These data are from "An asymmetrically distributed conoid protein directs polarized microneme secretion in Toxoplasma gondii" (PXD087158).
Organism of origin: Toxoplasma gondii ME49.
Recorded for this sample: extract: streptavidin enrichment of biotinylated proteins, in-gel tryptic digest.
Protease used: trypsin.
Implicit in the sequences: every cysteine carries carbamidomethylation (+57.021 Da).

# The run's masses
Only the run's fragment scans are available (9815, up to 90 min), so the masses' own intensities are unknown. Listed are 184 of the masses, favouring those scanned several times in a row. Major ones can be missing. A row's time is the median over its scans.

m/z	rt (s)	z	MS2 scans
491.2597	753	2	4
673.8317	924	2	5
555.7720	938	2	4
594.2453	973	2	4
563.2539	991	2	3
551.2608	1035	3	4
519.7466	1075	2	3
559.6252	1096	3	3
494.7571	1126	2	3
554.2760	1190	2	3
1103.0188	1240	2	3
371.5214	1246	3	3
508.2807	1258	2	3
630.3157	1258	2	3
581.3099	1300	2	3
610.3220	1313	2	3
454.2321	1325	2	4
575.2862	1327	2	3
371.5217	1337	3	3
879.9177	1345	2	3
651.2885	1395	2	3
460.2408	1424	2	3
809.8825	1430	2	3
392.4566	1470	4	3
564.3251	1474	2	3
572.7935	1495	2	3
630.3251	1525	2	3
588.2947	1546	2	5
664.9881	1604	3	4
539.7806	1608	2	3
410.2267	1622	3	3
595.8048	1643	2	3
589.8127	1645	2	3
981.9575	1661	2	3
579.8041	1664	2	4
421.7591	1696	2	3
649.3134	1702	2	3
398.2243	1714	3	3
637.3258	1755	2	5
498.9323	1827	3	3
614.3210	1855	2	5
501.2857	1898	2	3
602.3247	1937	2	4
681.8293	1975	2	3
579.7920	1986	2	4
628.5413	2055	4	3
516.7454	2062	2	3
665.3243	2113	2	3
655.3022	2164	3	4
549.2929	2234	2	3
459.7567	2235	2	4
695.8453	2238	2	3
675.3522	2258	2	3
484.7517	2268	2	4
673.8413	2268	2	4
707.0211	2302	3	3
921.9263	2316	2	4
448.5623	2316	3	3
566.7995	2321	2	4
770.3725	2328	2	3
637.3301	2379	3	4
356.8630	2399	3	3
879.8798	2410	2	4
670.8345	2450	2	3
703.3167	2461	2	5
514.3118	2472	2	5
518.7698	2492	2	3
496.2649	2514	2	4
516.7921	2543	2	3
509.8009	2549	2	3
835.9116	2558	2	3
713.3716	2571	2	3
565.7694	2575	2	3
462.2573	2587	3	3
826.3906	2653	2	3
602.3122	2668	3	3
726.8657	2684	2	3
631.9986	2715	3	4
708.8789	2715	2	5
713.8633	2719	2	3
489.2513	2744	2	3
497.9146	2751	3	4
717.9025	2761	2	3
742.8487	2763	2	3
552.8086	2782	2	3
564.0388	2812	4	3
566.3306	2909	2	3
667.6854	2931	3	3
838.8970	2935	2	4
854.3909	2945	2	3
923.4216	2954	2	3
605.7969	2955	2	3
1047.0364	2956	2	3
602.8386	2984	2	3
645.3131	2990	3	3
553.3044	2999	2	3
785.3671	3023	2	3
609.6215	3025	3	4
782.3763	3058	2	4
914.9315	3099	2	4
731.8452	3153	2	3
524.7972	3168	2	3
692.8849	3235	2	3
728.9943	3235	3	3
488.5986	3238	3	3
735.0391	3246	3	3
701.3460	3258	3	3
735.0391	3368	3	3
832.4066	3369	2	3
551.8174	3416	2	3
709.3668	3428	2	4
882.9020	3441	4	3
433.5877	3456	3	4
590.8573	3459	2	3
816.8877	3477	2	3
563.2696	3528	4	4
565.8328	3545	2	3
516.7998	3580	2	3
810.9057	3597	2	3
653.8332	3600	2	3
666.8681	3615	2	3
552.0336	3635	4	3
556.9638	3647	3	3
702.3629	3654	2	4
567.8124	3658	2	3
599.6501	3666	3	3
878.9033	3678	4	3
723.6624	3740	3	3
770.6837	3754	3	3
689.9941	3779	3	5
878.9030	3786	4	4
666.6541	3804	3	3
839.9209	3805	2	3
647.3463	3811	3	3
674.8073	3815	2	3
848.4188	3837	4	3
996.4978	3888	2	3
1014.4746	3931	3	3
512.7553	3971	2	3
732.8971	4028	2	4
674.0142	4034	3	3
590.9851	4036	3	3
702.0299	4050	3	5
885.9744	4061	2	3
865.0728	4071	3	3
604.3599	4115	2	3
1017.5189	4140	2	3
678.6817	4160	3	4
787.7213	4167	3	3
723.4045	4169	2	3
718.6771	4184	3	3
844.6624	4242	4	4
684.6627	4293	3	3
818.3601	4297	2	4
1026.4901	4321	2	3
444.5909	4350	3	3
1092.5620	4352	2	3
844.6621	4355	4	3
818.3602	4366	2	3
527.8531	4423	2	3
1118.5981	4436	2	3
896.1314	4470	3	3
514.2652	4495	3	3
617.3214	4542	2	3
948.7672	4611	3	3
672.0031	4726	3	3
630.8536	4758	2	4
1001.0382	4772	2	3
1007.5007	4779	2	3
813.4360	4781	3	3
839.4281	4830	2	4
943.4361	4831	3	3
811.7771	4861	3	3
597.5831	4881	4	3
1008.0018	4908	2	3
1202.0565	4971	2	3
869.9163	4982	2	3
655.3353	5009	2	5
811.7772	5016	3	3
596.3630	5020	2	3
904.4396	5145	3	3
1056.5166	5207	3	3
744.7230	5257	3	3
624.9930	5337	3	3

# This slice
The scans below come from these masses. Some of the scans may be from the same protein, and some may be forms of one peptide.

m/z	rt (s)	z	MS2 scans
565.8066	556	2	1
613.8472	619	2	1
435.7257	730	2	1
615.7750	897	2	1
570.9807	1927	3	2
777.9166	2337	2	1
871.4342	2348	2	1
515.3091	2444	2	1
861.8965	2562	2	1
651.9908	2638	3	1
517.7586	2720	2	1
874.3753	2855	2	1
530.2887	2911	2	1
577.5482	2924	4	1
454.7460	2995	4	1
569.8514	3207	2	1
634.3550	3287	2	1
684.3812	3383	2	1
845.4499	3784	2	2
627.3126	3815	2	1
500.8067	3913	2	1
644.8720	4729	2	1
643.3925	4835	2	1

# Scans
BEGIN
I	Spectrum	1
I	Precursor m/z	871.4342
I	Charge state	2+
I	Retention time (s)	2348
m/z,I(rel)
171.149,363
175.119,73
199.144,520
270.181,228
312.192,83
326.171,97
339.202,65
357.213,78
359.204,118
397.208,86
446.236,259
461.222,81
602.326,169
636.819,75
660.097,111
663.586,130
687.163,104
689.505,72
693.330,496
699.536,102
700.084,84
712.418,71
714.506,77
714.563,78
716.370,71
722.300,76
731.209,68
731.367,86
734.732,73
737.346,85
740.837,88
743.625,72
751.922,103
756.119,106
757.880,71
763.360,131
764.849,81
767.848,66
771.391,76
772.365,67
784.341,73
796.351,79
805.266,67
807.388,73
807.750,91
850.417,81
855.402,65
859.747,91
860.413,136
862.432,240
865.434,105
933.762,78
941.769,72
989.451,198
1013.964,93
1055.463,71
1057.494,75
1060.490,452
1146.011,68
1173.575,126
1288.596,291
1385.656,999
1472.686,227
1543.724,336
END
Assigned peaks: 175.119 (y1 +R), 359.204 (y3 +PS), 446.236 (y4 +S), 602.326 (y6 +GV), 731.367 (y7 +E), 860.413 (y8 +E), 989.451 (y9 +E), 1060.490 (y10 +A), 1173.575 (y11 +L), 1288.596 (y12 +D), 1385.656 (y13 +P), 693.330 (y13^2), 1472.686 (y14 +S), 1543.724 (y15 +A), 772.365 (y15^2), 199.144 (b2 +VV), 270.181 (b3 +A), 357.213 (b4 +S), 763.360 (y15-H2O^2), 339.202 (b4-H2O), 171.149 (a2), 862.432 (p-H2O^2), 326.171 (internal PDL), 397.208 (internal PDLA)
Possible peptides:
1. VVASPDLAEEEGVSPSR, confident, 99%

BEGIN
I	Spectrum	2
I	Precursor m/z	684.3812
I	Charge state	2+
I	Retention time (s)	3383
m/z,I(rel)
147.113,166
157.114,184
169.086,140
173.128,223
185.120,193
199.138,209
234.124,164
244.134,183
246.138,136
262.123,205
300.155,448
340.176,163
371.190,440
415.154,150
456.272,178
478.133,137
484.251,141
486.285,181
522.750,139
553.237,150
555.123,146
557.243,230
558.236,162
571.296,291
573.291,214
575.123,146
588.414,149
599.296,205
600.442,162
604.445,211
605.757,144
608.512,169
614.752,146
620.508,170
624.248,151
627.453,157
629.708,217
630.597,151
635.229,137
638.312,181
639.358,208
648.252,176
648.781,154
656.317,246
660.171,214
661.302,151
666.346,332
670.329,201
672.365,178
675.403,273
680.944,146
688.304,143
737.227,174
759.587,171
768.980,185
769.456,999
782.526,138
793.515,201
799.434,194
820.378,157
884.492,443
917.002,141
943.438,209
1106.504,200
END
Assigned peaks: 769.456 (y7), 884.492 (y8 +D), 300.155 (b3 +LAD), 371.190 (b4 +A), 599.296 (b6 +LD)
Possible peptides:
1. LADALDPSVLTPR, probable, 90%

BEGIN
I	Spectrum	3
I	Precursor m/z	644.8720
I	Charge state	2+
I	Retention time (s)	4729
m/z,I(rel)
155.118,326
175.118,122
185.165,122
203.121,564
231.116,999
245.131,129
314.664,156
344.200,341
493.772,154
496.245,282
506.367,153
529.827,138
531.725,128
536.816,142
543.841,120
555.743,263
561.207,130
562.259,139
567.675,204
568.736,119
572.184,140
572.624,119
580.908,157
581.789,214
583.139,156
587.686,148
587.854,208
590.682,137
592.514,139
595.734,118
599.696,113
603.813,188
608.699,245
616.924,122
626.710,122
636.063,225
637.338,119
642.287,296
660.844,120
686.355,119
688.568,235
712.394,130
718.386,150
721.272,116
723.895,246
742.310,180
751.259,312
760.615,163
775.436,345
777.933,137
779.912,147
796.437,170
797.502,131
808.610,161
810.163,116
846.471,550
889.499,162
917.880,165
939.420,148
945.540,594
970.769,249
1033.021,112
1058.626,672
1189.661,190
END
Assigned peaks: 775.436 (y6), 846.471 (y7 +A), 945.540 (y8 +V), 1058.626 (y9 +L), 1189.661 (y10 +M), 231.116 (b2 +VM), 344.200 (b3 +L), 203.121 (a2)
Possible peptides:
1. VMLVAWSELIK, confident, 99%

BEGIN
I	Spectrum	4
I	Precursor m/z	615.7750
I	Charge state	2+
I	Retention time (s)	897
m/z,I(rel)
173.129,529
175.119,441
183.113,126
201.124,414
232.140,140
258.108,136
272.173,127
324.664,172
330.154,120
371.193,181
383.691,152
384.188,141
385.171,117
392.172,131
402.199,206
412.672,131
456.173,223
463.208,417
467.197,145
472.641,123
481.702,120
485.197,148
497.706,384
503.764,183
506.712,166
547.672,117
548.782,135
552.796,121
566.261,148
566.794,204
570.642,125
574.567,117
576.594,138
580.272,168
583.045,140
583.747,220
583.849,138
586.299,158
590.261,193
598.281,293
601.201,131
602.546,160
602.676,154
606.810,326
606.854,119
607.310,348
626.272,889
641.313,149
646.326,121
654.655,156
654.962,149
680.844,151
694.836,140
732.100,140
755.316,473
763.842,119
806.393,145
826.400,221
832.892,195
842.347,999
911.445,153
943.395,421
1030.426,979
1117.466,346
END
Assigned peaks: 175.119 (y1 +R), 232.140 (y2 +G), 392.172 (y3 +C), 463.208 (y4 +A), 626.272 (y5 +Y), 755.316 (y6 +E), 842.347 (y7 +S), 943.395 (y8 +T), 1030.426 (y9 +S), 1117.466 (y10 +S), 201.124 (b2 +LS), 412.672 (y7-H2O^2), 506.712 (y9-H2O^2), 183.113 (b2-H2O), 371.193 (b4-H2O), 173.129 (a2)
Possible peptides:
1. LSSTSEYACGR, confident, 99%

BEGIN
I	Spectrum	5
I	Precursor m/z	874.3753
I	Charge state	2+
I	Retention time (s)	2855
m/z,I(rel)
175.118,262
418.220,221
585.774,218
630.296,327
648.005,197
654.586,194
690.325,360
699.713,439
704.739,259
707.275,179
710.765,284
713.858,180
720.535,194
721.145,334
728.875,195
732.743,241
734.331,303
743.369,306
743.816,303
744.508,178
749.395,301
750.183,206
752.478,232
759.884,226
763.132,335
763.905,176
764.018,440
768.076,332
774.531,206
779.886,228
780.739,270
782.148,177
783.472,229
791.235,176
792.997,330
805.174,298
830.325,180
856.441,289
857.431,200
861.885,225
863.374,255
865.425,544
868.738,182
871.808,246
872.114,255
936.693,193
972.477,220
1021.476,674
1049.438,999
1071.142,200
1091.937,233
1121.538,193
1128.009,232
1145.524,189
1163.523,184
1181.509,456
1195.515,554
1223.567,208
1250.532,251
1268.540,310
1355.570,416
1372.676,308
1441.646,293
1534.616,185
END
Assigned peaks: 175.118 (y1 +R), 690.325 (y6), 1021.476 (y9 +FPS), 1181.509 (y10 +C), 1268.540 (y11 +S), 1355.570 (y12 +S), 1250.532 (y11-H2O)
Possible peptides:
1. ASFSSSCFPSPMASER, probable, 90%

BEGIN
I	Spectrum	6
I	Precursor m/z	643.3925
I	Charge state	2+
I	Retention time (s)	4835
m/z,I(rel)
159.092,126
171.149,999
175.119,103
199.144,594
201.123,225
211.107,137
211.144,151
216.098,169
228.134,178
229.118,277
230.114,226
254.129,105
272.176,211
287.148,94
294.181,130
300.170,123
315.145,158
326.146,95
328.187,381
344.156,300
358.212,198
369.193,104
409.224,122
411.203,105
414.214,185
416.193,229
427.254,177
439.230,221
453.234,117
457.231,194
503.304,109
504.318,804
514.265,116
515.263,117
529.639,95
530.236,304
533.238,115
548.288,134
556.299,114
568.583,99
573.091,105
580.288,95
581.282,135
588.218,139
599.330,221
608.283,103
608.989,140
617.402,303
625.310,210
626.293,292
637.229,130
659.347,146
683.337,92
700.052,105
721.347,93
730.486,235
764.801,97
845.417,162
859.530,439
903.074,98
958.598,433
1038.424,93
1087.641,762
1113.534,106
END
Assigned peaks: 294.181 (y2 +FK), 504.318 (y4 +PI), 617.402 (y5 +L), 730.486 (y6 +L), 859.530 (y7 +E), 958.598 (y8 +V), 1087.641 (y9 +E), 199.144 (b2 +VV), 328.187 (b3 +E), 427.254 (b4 +V), 556.299 (b5 +E), 171.149 (a2), 201.123 (internal VE-CO), 211.107 (internal VE-H2O), 211.144 (internal LP), 229.118 (internal VE), 358.212 (internal PIF), 457.231 (internal VEVE)
Possible peptides:
1. VVEVELLPIFK, confident, 99%

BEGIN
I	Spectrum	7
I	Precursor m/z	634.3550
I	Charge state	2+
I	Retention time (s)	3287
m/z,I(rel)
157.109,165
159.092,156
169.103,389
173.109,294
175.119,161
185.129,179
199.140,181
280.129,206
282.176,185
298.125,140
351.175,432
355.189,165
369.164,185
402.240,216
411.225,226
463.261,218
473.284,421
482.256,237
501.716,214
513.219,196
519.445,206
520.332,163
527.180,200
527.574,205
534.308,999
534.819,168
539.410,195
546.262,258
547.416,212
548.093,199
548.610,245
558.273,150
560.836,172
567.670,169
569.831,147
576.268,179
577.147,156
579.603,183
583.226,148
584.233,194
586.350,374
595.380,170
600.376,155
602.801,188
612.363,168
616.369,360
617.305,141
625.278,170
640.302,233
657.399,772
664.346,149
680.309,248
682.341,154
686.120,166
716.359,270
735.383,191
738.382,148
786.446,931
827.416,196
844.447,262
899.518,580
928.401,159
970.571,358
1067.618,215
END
Assigned peaks: 175.119 (y1 +R), 402.240 (y3 +LN), 473.284 (y4 +A), 657.399 (y6 +AL), 786.446 (y7 +E), 899.518 (y8 +L), 970.571 (y9 +A), 1067.618 (y10 +P), 534.308 (y10^2), 569.831 (y11^2 +A), 482.256 (b5), 682.341 (b7 +EA), 157.109 (y1-H2O), 560.836 (y11-H2O^2), 280.129 (b3-H2O), 411.225 (internal PALE)
Possible peptides:
1. EAPALEALALNR, confident, 99%

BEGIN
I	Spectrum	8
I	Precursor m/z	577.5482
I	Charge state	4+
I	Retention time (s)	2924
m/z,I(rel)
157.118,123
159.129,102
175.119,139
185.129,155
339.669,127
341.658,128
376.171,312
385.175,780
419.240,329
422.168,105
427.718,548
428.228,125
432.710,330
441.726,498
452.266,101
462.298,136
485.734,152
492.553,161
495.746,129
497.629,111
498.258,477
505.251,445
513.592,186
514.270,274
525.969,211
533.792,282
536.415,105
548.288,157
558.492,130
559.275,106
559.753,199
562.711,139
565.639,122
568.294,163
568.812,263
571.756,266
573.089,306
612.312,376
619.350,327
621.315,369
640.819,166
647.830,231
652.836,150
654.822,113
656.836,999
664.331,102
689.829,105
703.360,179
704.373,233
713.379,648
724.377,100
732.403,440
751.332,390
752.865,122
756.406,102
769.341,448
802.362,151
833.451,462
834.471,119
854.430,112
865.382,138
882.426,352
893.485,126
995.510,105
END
Assigned peaks: 175.119 (y1 +R), 419.240 (y3 +PF), 548.288 (y4 +E), 732.403 (y6 +LA), 833.451 (y7 +T), 514.270 (y9^2 +GH), 621.315 (y11^2 +VD), 656.836 (y12^2 +A), 713.379 (y13^2 +L), 341.658 (b5^2), 769.341 (b6 +S), 385.175 (b6^2), 882.426 (b7 +I), 995.510 (b8 +L), 498.258 (b8^2), 640.819 (b11^2 +AVD), 612.312 (y11-H2O^2), 647.830 (y12-H2O^2), 704.373 (y13-H2O^2), 505.251 (b4-NH3), 751.332 (b6-H2O), 376.171 (b6-H2O^2), 432.710 (b7-H2O^2), 854.430 (a7), 185.129 (internal LA)
Possible peptides:
1. HRVECSILAVDGHTLAEPFR, confident, 99%

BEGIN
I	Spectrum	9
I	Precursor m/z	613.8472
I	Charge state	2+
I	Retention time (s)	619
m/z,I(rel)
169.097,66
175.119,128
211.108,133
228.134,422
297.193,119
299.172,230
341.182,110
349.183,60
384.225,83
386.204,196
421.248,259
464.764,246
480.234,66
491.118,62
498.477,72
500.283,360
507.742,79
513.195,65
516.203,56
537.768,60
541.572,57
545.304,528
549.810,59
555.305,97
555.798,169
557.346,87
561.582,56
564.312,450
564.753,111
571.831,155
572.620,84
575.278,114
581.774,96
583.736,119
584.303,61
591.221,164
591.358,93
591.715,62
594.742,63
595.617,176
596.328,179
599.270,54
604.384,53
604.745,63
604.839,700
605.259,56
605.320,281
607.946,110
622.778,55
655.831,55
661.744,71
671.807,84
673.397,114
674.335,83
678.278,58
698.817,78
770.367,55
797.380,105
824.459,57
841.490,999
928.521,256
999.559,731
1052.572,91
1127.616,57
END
Assigned peaks: 175.119 (y1 +R), 349.183 (y3 +SS), 545.304 (y5 +PV), 673.397 (y6 +K), 841.490 (y8 +PA), 421.248 (y8^2), 928.521 (y9 +S), 464.764 (y9^2), 999.559 (y10 +A), 500.283 (y10^2), 1127.616 (y11 +Q), 564.312 (y11^2), 228.134 (b2 +VQ), 299.172 (b3 +A), 386.204 (b4 +S), 1052.572 (b11), 824.459 (y8-NH3), 555.305 (y11-H2O^2), 555.798 (y11-NH3^2), 211.108 (b2-NH3), 604.839 (p-H2O^2), 169.097 (internal PA), 297.193 (internal PAK), 384.225 (internal SPAK)
Possible peptides:
1. VQASPAKPVSSR, confident, 99%

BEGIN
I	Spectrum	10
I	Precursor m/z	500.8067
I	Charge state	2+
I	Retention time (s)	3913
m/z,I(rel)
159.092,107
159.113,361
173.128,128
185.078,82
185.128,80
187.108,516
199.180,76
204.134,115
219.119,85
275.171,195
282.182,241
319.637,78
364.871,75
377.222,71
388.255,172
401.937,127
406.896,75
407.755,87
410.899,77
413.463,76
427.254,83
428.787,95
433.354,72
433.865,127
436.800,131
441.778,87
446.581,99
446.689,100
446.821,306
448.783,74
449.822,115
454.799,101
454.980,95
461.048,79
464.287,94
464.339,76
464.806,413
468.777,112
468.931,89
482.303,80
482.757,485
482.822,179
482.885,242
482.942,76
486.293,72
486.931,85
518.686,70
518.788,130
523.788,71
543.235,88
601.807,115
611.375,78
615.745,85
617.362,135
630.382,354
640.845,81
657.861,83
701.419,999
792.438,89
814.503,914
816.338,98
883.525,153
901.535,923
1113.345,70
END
Assigned peaks: 204.134 (y2 +GK), 275.171 (y3 +A), 388.255 (y4 +L), 630.382 (y6 +EL), 701.419 (y7 +A), 814.503 (y8 +L), 407.755 (y8^2), 901.535 (y9 +S), 187.108 (b2 +VS), 883.525 (y9-H2O), 282.182 (b3-H2O), 159.113 (a2), 185.128 (internal LA), 427.254 (internal LAEL)
Possible peptides:
1. VSLAELLAGK, confident, 99%

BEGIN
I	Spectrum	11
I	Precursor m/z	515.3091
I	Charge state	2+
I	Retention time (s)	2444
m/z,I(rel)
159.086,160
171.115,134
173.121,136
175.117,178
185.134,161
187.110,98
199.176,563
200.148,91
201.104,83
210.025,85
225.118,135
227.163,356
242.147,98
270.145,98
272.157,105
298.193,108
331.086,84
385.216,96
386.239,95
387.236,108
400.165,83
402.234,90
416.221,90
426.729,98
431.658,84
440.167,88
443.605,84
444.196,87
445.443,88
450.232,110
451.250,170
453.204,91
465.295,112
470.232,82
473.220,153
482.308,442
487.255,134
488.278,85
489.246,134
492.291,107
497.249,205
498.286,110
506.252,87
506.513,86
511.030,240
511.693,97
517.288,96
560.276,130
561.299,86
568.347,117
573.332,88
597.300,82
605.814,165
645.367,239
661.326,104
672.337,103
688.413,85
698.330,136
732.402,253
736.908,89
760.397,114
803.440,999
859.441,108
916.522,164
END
Assigned peaks: 175.117 (y1 +R), 482.308 (y4 +PPL), 732.402 (y6 +SY), 803.440 (y7 +A), 916.522 (y8 +L)
Possible peptides:
1. ILASYPPLR, confident, 99%

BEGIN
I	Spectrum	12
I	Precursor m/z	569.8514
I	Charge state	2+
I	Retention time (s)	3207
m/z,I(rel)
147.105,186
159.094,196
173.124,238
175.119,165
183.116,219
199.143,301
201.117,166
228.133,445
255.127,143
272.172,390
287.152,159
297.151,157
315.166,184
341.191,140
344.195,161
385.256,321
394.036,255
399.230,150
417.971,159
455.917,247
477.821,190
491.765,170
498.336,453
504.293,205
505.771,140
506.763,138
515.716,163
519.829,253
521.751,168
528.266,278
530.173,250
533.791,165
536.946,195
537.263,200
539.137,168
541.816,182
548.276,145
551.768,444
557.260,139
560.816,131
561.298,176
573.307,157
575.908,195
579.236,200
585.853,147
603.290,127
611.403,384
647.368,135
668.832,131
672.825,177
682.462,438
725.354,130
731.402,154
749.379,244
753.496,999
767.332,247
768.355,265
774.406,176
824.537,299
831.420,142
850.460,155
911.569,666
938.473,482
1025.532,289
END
Assigned peaks: 175.119 (y1 +R), 272.172 (y2 +P), 385.256 (y3 +L), 498.336 (y4 +L), 682.462 (y6 +AL), 753.496 (y7 +A), 824.537 (y8 +A), 911.569 (y9 +S), 228.133 (b2 +LN), 315.166 (b3 +S)
Possible peptides:
1. LNSAAALLLPR, confident, 99%

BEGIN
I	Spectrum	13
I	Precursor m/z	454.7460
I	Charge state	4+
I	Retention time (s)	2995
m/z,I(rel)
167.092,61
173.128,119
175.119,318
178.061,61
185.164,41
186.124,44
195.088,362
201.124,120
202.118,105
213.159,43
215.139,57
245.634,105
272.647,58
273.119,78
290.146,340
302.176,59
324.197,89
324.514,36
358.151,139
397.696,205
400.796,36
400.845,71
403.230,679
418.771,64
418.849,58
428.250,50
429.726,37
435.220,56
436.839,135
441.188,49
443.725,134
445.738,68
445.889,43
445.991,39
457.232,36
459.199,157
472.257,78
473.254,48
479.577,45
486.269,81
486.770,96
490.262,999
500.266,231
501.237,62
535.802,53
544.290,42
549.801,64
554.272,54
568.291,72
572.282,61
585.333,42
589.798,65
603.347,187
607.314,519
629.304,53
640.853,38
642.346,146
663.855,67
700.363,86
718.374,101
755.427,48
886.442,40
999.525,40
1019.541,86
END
Assigned peaks: 175.119 (y1 +R), 290.146 (y2 +D), 403.230 (y3 +L), 202.118 (y3^2), 490.262 (y4 +S), 245.634 (y4^2), 603.347 (y5 +L), 302.176 (y5^2), 718.374 (y6 +D), 195.088 (b2 +GH), 358.151 (b3 +Y), 459.199 (b4 +T), 572.282 (b5 +I), 629.304 (b6 +G), 886.442 (b8 +KE), 443.725 (b8^2), 999.525 (b9 +I), 500.266 (b9^2), 549.801 (b10^2 +V), 607.314 (b11^2 +D), 663.855 (b12^2 +L), 273.119 (y2-NH3), 585.333 (y5-H2O), 700.363 (y6-H2O), 441.188 (b4-H2O), 554.272 (b5-H2O), 167.092 (a2), 544.290 (a5), 173.128 (internal LS-CO), 185.164 (internal IV-CO), 186.124 (internal GK), 201.124 (internal LS), 213.159 (internal IV), 215.139 (internal TI), 428.250 (internal IGKE), 457.232 (internal EIVD)
Possible peptides:
1. GHYTIGKEIVDLSLDR, confident, 99%

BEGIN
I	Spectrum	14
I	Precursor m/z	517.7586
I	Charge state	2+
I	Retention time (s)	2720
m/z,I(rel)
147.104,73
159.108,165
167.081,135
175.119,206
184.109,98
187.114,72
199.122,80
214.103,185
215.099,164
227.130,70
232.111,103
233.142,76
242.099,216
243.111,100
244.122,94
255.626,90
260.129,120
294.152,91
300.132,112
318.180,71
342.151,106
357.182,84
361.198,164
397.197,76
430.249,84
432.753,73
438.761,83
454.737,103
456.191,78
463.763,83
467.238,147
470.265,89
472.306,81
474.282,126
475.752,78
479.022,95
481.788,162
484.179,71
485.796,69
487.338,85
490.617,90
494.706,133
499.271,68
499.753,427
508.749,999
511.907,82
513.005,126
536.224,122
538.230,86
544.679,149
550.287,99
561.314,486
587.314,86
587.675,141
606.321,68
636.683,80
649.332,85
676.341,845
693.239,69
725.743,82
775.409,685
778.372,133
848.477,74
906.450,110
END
Assigned peaks: 175.119 (y1 +R), 361.198 (y2 +W), 474.282 (y3 +L), 561.314 (y4 +S), 676.341 (y5 +D), 775.409 (y6 +V), 906.450 (y7 +M), 342.151 (b3-NH3), 456.191 (b4-H2O), 232.111 (a2), 508.749 (p-H2O^2)
Possible peptides:
1. QMVDSLWR, confident, 99%

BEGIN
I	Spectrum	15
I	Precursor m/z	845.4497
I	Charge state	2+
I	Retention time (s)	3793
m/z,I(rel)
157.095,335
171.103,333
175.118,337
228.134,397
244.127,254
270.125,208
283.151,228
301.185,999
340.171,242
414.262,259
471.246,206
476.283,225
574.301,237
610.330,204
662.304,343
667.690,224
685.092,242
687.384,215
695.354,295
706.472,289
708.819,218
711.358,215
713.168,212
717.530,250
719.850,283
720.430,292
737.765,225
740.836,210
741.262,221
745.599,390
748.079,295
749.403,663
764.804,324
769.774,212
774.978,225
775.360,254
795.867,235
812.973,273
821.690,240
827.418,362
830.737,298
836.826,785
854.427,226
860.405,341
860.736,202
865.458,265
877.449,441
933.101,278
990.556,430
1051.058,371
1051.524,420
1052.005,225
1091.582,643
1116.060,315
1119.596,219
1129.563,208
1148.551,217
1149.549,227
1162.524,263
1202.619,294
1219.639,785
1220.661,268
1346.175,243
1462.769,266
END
Assigned peaks: 175.118 (y1 +R), 476.283 (y4 +TSL), 749.403 (y6 +SW), 877.449 (y7 +Q), 990.556 (y8 +L), 1091.582 (y9 +T), 1219.639 (y10 +Q), 610.330 (y10^2), 1462.769 (y13 +SGV), 157.095 (b2 +GV), 228.134 (b3 +A), 1202.619 (y10-NH3), 244.127 (internal SGV)
Possible peptides:
1. GVASGVQTLQSWTSLR, confident, 99%

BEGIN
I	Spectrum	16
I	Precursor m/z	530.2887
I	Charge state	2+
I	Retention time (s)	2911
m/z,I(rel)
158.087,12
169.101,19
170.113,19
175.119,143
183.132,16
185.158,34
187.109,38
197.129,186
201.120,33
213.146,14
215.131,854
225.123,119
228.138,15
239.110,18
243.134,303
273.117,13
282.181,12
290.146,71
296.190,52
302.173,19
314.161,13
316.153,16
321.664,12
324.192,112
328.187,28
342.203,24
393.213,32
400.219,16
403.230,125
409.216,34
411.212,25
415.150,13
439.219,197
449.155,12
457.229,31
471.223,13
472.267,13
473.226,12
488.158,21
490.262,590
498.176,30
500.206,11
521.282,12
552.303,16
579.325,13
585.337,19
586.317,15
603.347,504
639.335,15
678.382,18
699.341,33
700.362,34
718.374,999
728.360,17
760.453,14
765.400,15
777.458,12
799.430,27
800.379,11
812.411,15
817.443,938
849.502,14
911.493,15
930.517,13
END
Relative to scan 13, this peptide measures about 756.39 Da lighter. The peaks in common include scan 13's y1, y2, y3, y4, y5, y5^2 and y6. Moved by the same mass: that scan's b9 to 243.134 (b2 here).
Assigned peaks: 175.119 (y1 +R), 290.146 (y2 +D), 403.230 (y3 +L), 490.262 (y4 +S), 603.347 (y5 +L), 302.173 (y5^2), 718.374 (y6 +D), 817.443 (y7 +V), 930.517 (y8 +I), 243.134 (b2 +EI), 342.203 (b3 +V), 457.229 (b4 +D), 273.117 (y2-NH3), 585.337 (y5-H2O), 586.317 (y5-NH3), 700.362 (y6-H2O), 799.430 (y7-H2O), 400.219 (y7-H2O^2), 225.123 (b2-H2O), 324.192 (b3-H2O), 439.219 (b4-H2O), 552.303 (b5-H2O), 639.335 (b6-H2O), 521.282 (p-H2O^2), 316.153 (internal DLS), 328.187 (internal IVD)
Possible peptides:
1. EIVDLSLDR, confident, 99%

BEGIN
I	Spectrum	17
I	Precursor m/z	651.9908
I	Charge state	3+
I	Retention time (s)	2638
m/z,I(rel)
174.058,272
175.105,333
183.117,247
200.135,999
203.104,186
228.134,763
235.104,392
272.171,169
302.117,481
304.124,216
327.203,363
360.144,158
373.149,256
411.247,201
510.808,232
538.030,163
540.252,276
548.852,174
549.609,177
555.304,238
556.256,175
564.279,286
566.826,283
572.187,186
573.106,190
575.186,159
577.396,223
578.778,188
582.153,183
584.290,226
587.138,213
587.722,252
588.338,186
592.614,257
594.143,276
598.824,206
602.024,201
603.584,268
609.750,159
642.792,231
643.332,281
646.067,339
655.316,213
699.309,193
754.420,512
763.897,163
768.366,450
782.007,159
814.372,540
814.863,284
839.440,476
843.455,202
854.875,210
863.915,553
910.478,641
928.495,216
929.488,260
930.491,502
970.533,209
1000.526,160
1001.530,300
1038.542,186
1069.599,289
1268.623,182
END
Assigned peaks: 411.247 (y3 +HVR), 655.316 (y5 +DE), 839.440 (y7 +AI), 910.478 (y8 +A), 1038.542 (y9 +Q), 1268.623 (y11 +ET), 863.915 (y15^2), 228.134 (b2 +NL), 327.203 (b3 +V)
Possible peptides:
1. NLVTEEETQAAIDEHVR, confident, 99%

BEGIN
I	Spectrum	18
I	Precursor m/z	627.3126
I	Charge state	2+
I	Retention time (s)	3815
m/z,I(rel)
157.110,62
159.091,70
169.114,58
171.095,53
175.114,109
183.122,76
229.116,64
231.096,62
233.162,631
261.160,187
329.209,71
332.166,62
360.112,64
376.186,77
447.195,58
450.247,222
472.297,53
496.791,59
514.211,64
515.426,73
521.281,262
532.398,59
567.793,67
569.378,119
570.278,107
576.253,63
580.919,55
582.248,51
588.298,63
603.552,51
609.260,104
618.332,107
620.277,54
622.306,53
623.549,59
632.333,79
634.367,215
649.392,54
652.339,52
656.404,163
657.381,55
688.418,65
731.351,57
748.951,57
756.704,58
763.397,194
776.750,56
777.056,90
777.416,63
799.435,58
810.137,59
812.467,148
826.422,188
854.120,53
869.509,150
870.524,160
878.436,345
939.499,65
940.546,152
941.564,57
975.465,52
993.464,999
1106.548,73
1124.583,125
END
Assigned peaks: 450.247 (y4), 521.281 (y5 +A), 634.367 (y6 +L), 878.436 (y8 +DE), 993.464 (y9 +D), 1106.548 (y10 +L), 261.160 (b2 +FL), 376.186 (b3 +D), 157.110 (y1-H2O), 233.162 (a2), 229.116 (internal LD)
Possible peptides:
1. FLDDELAGFAR, confident, 99%

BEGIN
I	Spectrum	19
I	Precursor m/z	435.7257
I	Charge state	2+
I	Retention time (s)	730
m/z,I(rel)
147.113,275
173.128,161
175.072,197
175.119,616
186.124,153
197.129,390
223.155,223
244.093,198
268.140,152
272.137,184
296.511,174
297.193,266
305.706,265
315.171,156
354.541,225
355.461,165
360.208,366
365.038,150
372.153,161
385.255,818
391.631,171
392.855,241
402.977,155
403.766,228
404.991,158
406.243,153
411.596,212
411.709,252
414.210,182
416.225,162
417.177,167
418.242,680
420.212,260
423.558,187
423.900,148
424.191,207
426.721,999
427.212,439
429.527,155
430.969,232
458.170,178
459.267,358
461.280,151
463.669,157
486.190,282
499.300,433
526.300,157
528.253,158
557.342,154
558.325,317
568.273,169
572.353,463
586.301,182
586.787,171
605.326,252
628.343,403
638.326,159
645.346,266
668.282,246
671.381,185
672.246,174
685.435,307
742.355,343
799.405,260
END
Assigned peaks: 175.119 (y1 +R), 385.255 (y3 +PL), 499.300 (y4 +N), 628.343 (y5 +E), 799.405 (y7 +GN), 372.153 (b4), 486.190 (b5 +N), 426.721 (p-H2O^2), 427.212 (p-NH3^2)
Possible peptides:
1. AGNENPLR, confident, 99%

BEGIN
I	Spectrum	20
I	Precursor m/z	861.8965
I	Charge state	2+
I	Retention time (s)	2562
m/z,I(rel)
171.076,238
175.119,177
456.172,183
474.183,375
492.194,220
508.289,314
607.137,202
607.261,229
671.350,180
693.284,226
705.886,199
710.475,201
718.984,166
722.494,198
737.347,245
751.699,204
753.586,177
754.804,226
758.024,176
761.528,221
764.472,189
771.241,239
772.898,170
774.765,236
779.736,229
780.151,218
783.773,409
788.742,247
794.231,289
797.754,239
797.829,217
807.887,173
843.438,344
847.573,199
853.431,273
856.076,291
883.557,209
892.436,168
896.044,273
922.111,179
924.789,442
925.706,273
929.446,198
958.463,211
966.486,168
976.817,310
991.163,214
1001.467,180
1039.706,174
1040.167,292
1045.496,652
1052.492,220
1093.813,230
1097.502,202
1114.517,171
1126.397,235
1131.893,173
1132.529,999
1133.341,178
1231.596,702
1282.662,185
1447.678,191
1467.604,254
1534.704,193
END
Assigned peaks: 175.119 (y1 +R), 508.289 (y4 +FVS), 671.350 (y5 +Y), 843.438 (y7 +TA), 958.463 (y8 +D), 1045.496 (y9 +S), 1132.529 (y10 +S), 1231.596 (y11 +V), 1447.678 (y13 +SE), 1534.704 (y14 +S), 492.194 (b5), 1114.517 (y10-H2O), 171.076 (b2-H2O), 474.183 (b5-H2O)
Possible peptides:
1. STSSEVSSDTAYFVSR, confident, 99%

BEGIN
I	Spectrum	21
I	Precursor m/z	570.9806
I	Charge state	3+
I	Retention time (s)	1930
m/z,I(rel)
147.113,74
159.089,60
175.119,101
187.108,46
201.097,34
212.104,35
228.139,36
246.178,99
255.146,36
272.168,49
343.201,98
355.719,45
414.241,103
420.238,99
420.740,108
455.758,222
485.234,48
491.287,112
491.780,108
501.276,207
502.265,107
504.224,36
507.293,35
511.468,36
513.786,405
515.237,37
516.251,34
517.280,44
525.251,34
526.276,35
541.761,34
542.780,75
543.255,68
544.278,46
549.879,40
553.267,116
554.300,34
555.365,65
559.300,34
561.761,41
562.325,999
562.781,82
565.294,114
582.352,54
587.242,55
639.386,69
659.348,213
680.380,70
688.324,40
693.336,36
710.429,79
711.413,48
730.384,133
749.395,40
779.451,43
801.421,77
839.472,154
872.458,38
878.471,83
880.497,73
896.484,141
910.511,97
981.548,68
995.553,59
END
Assigned peaks: 175.119 (y1 +R), 414.241 (y4 +AAP), 501.276 (y5 +S), 659.348 (y7 +SA), 730.384 (y8 +A), 801.421 (y9 +A), 872.458 (y10 +A), 710.429 (b7), 355.719 (b7^2), 839.472 (b8 +E), 420.238 (b8^2), 910.511 (b9 +A), 455.758 (b9^2), 981.548 (b10 +A), 255.146 (y2-NH3), 554.300 (y6-H2O)
Possible peptides:
1. RLQLAGAEAAASASAAPR, confident, 99%

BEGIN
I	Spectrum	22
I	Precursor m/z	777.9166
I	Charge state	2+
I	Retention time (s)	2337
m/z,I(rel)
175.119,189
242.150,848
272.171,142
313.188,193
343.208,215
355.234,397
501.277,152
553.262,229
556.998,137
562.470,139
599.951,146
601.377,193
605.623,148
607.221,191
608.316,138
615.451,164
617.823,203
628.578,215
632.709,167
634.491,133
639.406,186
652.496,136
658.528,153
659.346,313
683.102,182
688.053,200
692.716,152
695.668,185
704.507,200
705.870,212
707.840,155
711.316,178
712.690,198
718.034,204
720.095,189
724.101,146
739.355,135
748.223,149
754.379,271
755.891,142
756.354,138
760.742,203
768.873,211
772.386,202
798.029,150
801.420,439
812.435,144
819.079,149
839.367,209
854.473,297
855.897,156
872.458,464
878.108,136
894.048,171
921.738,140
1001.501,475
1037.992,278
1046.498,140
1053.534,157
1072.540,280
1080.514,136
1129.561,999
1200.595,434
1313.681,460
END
Relative to scan 21, this peptide measures about 156.10 Da lighter. The peaks in common include scan 21's y1, y5, y7, y9 and y10.
Assigned peaks: 175.119 (y1 +R), 272.171 (y2 +P), 343.208 (y3 +A), 501.277 (y5 +SA), 659.346 (y7 +SA), 801.420 (y9 +AA), 872.458 (y10 +A), 1001.501 (y11 +E), 1072.540 (y12 +A), 1129.561 (y13 +G), 1200.595 (y14 +A), 1313.681 (y15 +L), 242.150 (b2 +LQ), 355.234 (b3 +L), 313.188 (internal QLA)
Possible peptides:
1. LQLAGAEAAASASAAPR, confident, 99%

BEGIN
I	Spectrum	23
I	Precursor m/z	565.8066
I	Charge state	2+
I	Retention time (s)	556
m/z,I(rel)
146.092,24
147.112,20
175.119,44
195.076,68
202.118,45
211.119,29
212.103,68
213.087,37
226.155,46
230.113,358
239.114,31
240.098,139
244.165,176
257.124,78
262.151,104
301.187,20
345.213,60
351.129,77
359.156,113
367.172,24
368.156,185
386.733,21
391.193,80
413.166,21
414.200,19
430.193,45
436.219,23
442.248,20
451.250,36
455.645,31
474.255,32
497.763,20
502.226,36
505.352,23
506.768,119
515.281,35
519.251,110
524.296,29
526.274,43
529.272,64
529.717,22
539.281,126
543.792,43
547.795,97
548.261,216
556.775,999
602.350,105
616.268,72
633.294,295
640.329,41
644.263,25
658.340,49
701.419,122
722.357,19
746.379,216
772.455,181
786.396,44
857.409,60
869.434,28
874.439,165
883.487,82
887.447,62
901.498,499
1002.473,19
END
Assigned peaks: 147.112 (y1 +K), 244.165 (y2 +P), 345.213 (y3 +T), 474.255 (y4 +E), 602.350 (y5 +K), 701.419 (y6 +V), 772.455 (y7 +A), 386.733 (y7^2), 901.498 (y8 +E), 451.250 (y8^2), 515.281 (y9^2 +Q), 230.113 (b2 +TQ), 359.156 (b3 +E), 430.193 (b4 +A), 786.396 (b7 +VKE), 887.447 (b8 +T), 226.155 (y2-H2O), 883.487 (y8-H2O), 442.248 (y8-H2O^2), 506.768 (y9-NH3^2), 212.103 (b2-H2O), 213.087 (b2-NH3), 413.166 (b4-NH3), 640.329 (b6-NH3), 869.434 (b8-H2O), 202.118 (a2)
Possible peptides:
1. TQEAVKETPK, confident, 99%
Apparently also in the isolation window: QQQLNQESR [z=2] - 175.119 (y1), 257.124 (b2), 262.151 (y2), 391.193 (y3), 519.251 (y4), 633.294 (y5), 746.379 (y6), 874.439 (y7)

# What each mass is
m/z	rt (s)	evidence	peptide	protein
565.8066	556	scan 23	TQEAVKETPK	Uncharacterized protein (S8F075)
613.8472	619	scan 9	VQASPAKPVSSR	3'-5' exoribonuclease csl4, putative (S8F921)
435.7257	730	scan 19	AGNENPLR	SPT6
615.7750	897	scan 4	LSSTSEYACGR	3'-5' exoribonuclease csl4, putative (S8F921)
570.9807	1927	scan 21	RLQLAGAEAAASASAAPR	Uncharacterized protein (S8F075)
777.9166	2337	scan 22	LQLAGAEAAASASAAPR	Uncharacterized protein (S8F075)
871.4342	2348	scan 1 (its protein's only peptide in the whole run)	VVASPDLAEEEGVSPSR	Slc30a2 protein (S8EW32) (rests on one peptide)
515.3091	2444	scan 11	ILASYPPLR	SPT6
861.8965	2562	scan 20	STSSEVSSDTAYFVSR	Uncharacterized protein (S8F075)
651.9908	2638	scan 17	NLVTEEETQAAIDEHVR	Transmembrane protein (S8EXB9)
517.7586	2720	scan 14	QMVDSLWR	Uncharacterized protein (S8F075)
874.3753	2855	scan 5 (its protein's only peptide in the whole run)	ASFSSSCFPSPMASER	NAD(+) synthase (glutamine-hydrolyzing) (S8G9F6) (rests on one peptide)
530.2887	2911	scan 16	EIVDLSLDR	Tubulin alpha chain (P10873)
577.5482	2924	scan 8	HRVECSILAVDGHTLAEPFR	3'-5' exoribonuclease csl4, putative (S8F921)
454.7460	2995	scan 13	GHYTIGKEIVDLSLDR	Tubulin alpha chain (P10873)
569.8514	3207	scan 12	LNSAAALLLPR	Dynactin subunit 4 (A0A125YKJ2)
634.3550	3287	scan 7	EAPALEALALNR	SPT6
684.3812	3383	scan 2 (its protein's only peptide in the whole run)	LADALDPSVLTPR	Alpha-glucan water dikinase 1, putative (S8G4I1) (rests on one peptide)
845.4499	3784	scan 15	GVASGVQTLQSWTSLR	Uncharacterized protein (S8F075)
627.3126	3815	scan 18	FLDDELAGFAR	SPT6
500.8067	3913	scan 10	VSLAELLAGK	Dynactin subunit 4 (A0A125YKJ2)
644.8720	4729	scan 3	VMLVAWSELIK	Transmembrane protein (S8EXB9)
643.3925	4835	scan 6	VVEVELLPIFK	SPT6

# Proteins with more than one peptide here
- Scans 3 and 17: 2 peptides of Transmembrane protein (TGME49_225150, S8EXB9). These scans cover residues 91-107 and 323-333 of its 691 residues.
- Scans 4, 8 and 9: 3 peptides of 3'-5' exoribonuclease csl4, putative (TGME49_203610, S8F921). These scans cover residues 54-65, 74-84 and 159-178 of its 269 residues.
- Scans 6, 7, 11, 18 and 19: 5 peptides of Transcription elongation factor SPT6 (SPT6, S8ESH5). These scans cover residues 1635-1643, 1832-1843, 1867-1877, 1983-1993 and 2969-2976 of its 3276 residues.
- Scans 10 and 12: 2 peptides of Dynactin subunit 4 (TGME49_316240, A0A125YKJ2). These scans cover residues 308-317 and 469-479 of its 689 residues.
- Scans 13 and 16: 2 peptides of Tubulin alpha chain (P10873). These scans cover residues 106-121 of its 453 residues.
- Scans 14, 15, 20, 21, 22 and 23: 6 peptides of Uncharacterized protein (TGME49_229640, S8F075). These scans cover residues 310-327, 690-705, 889-896, 917-926 and 1168-1183 of its 1274 residues.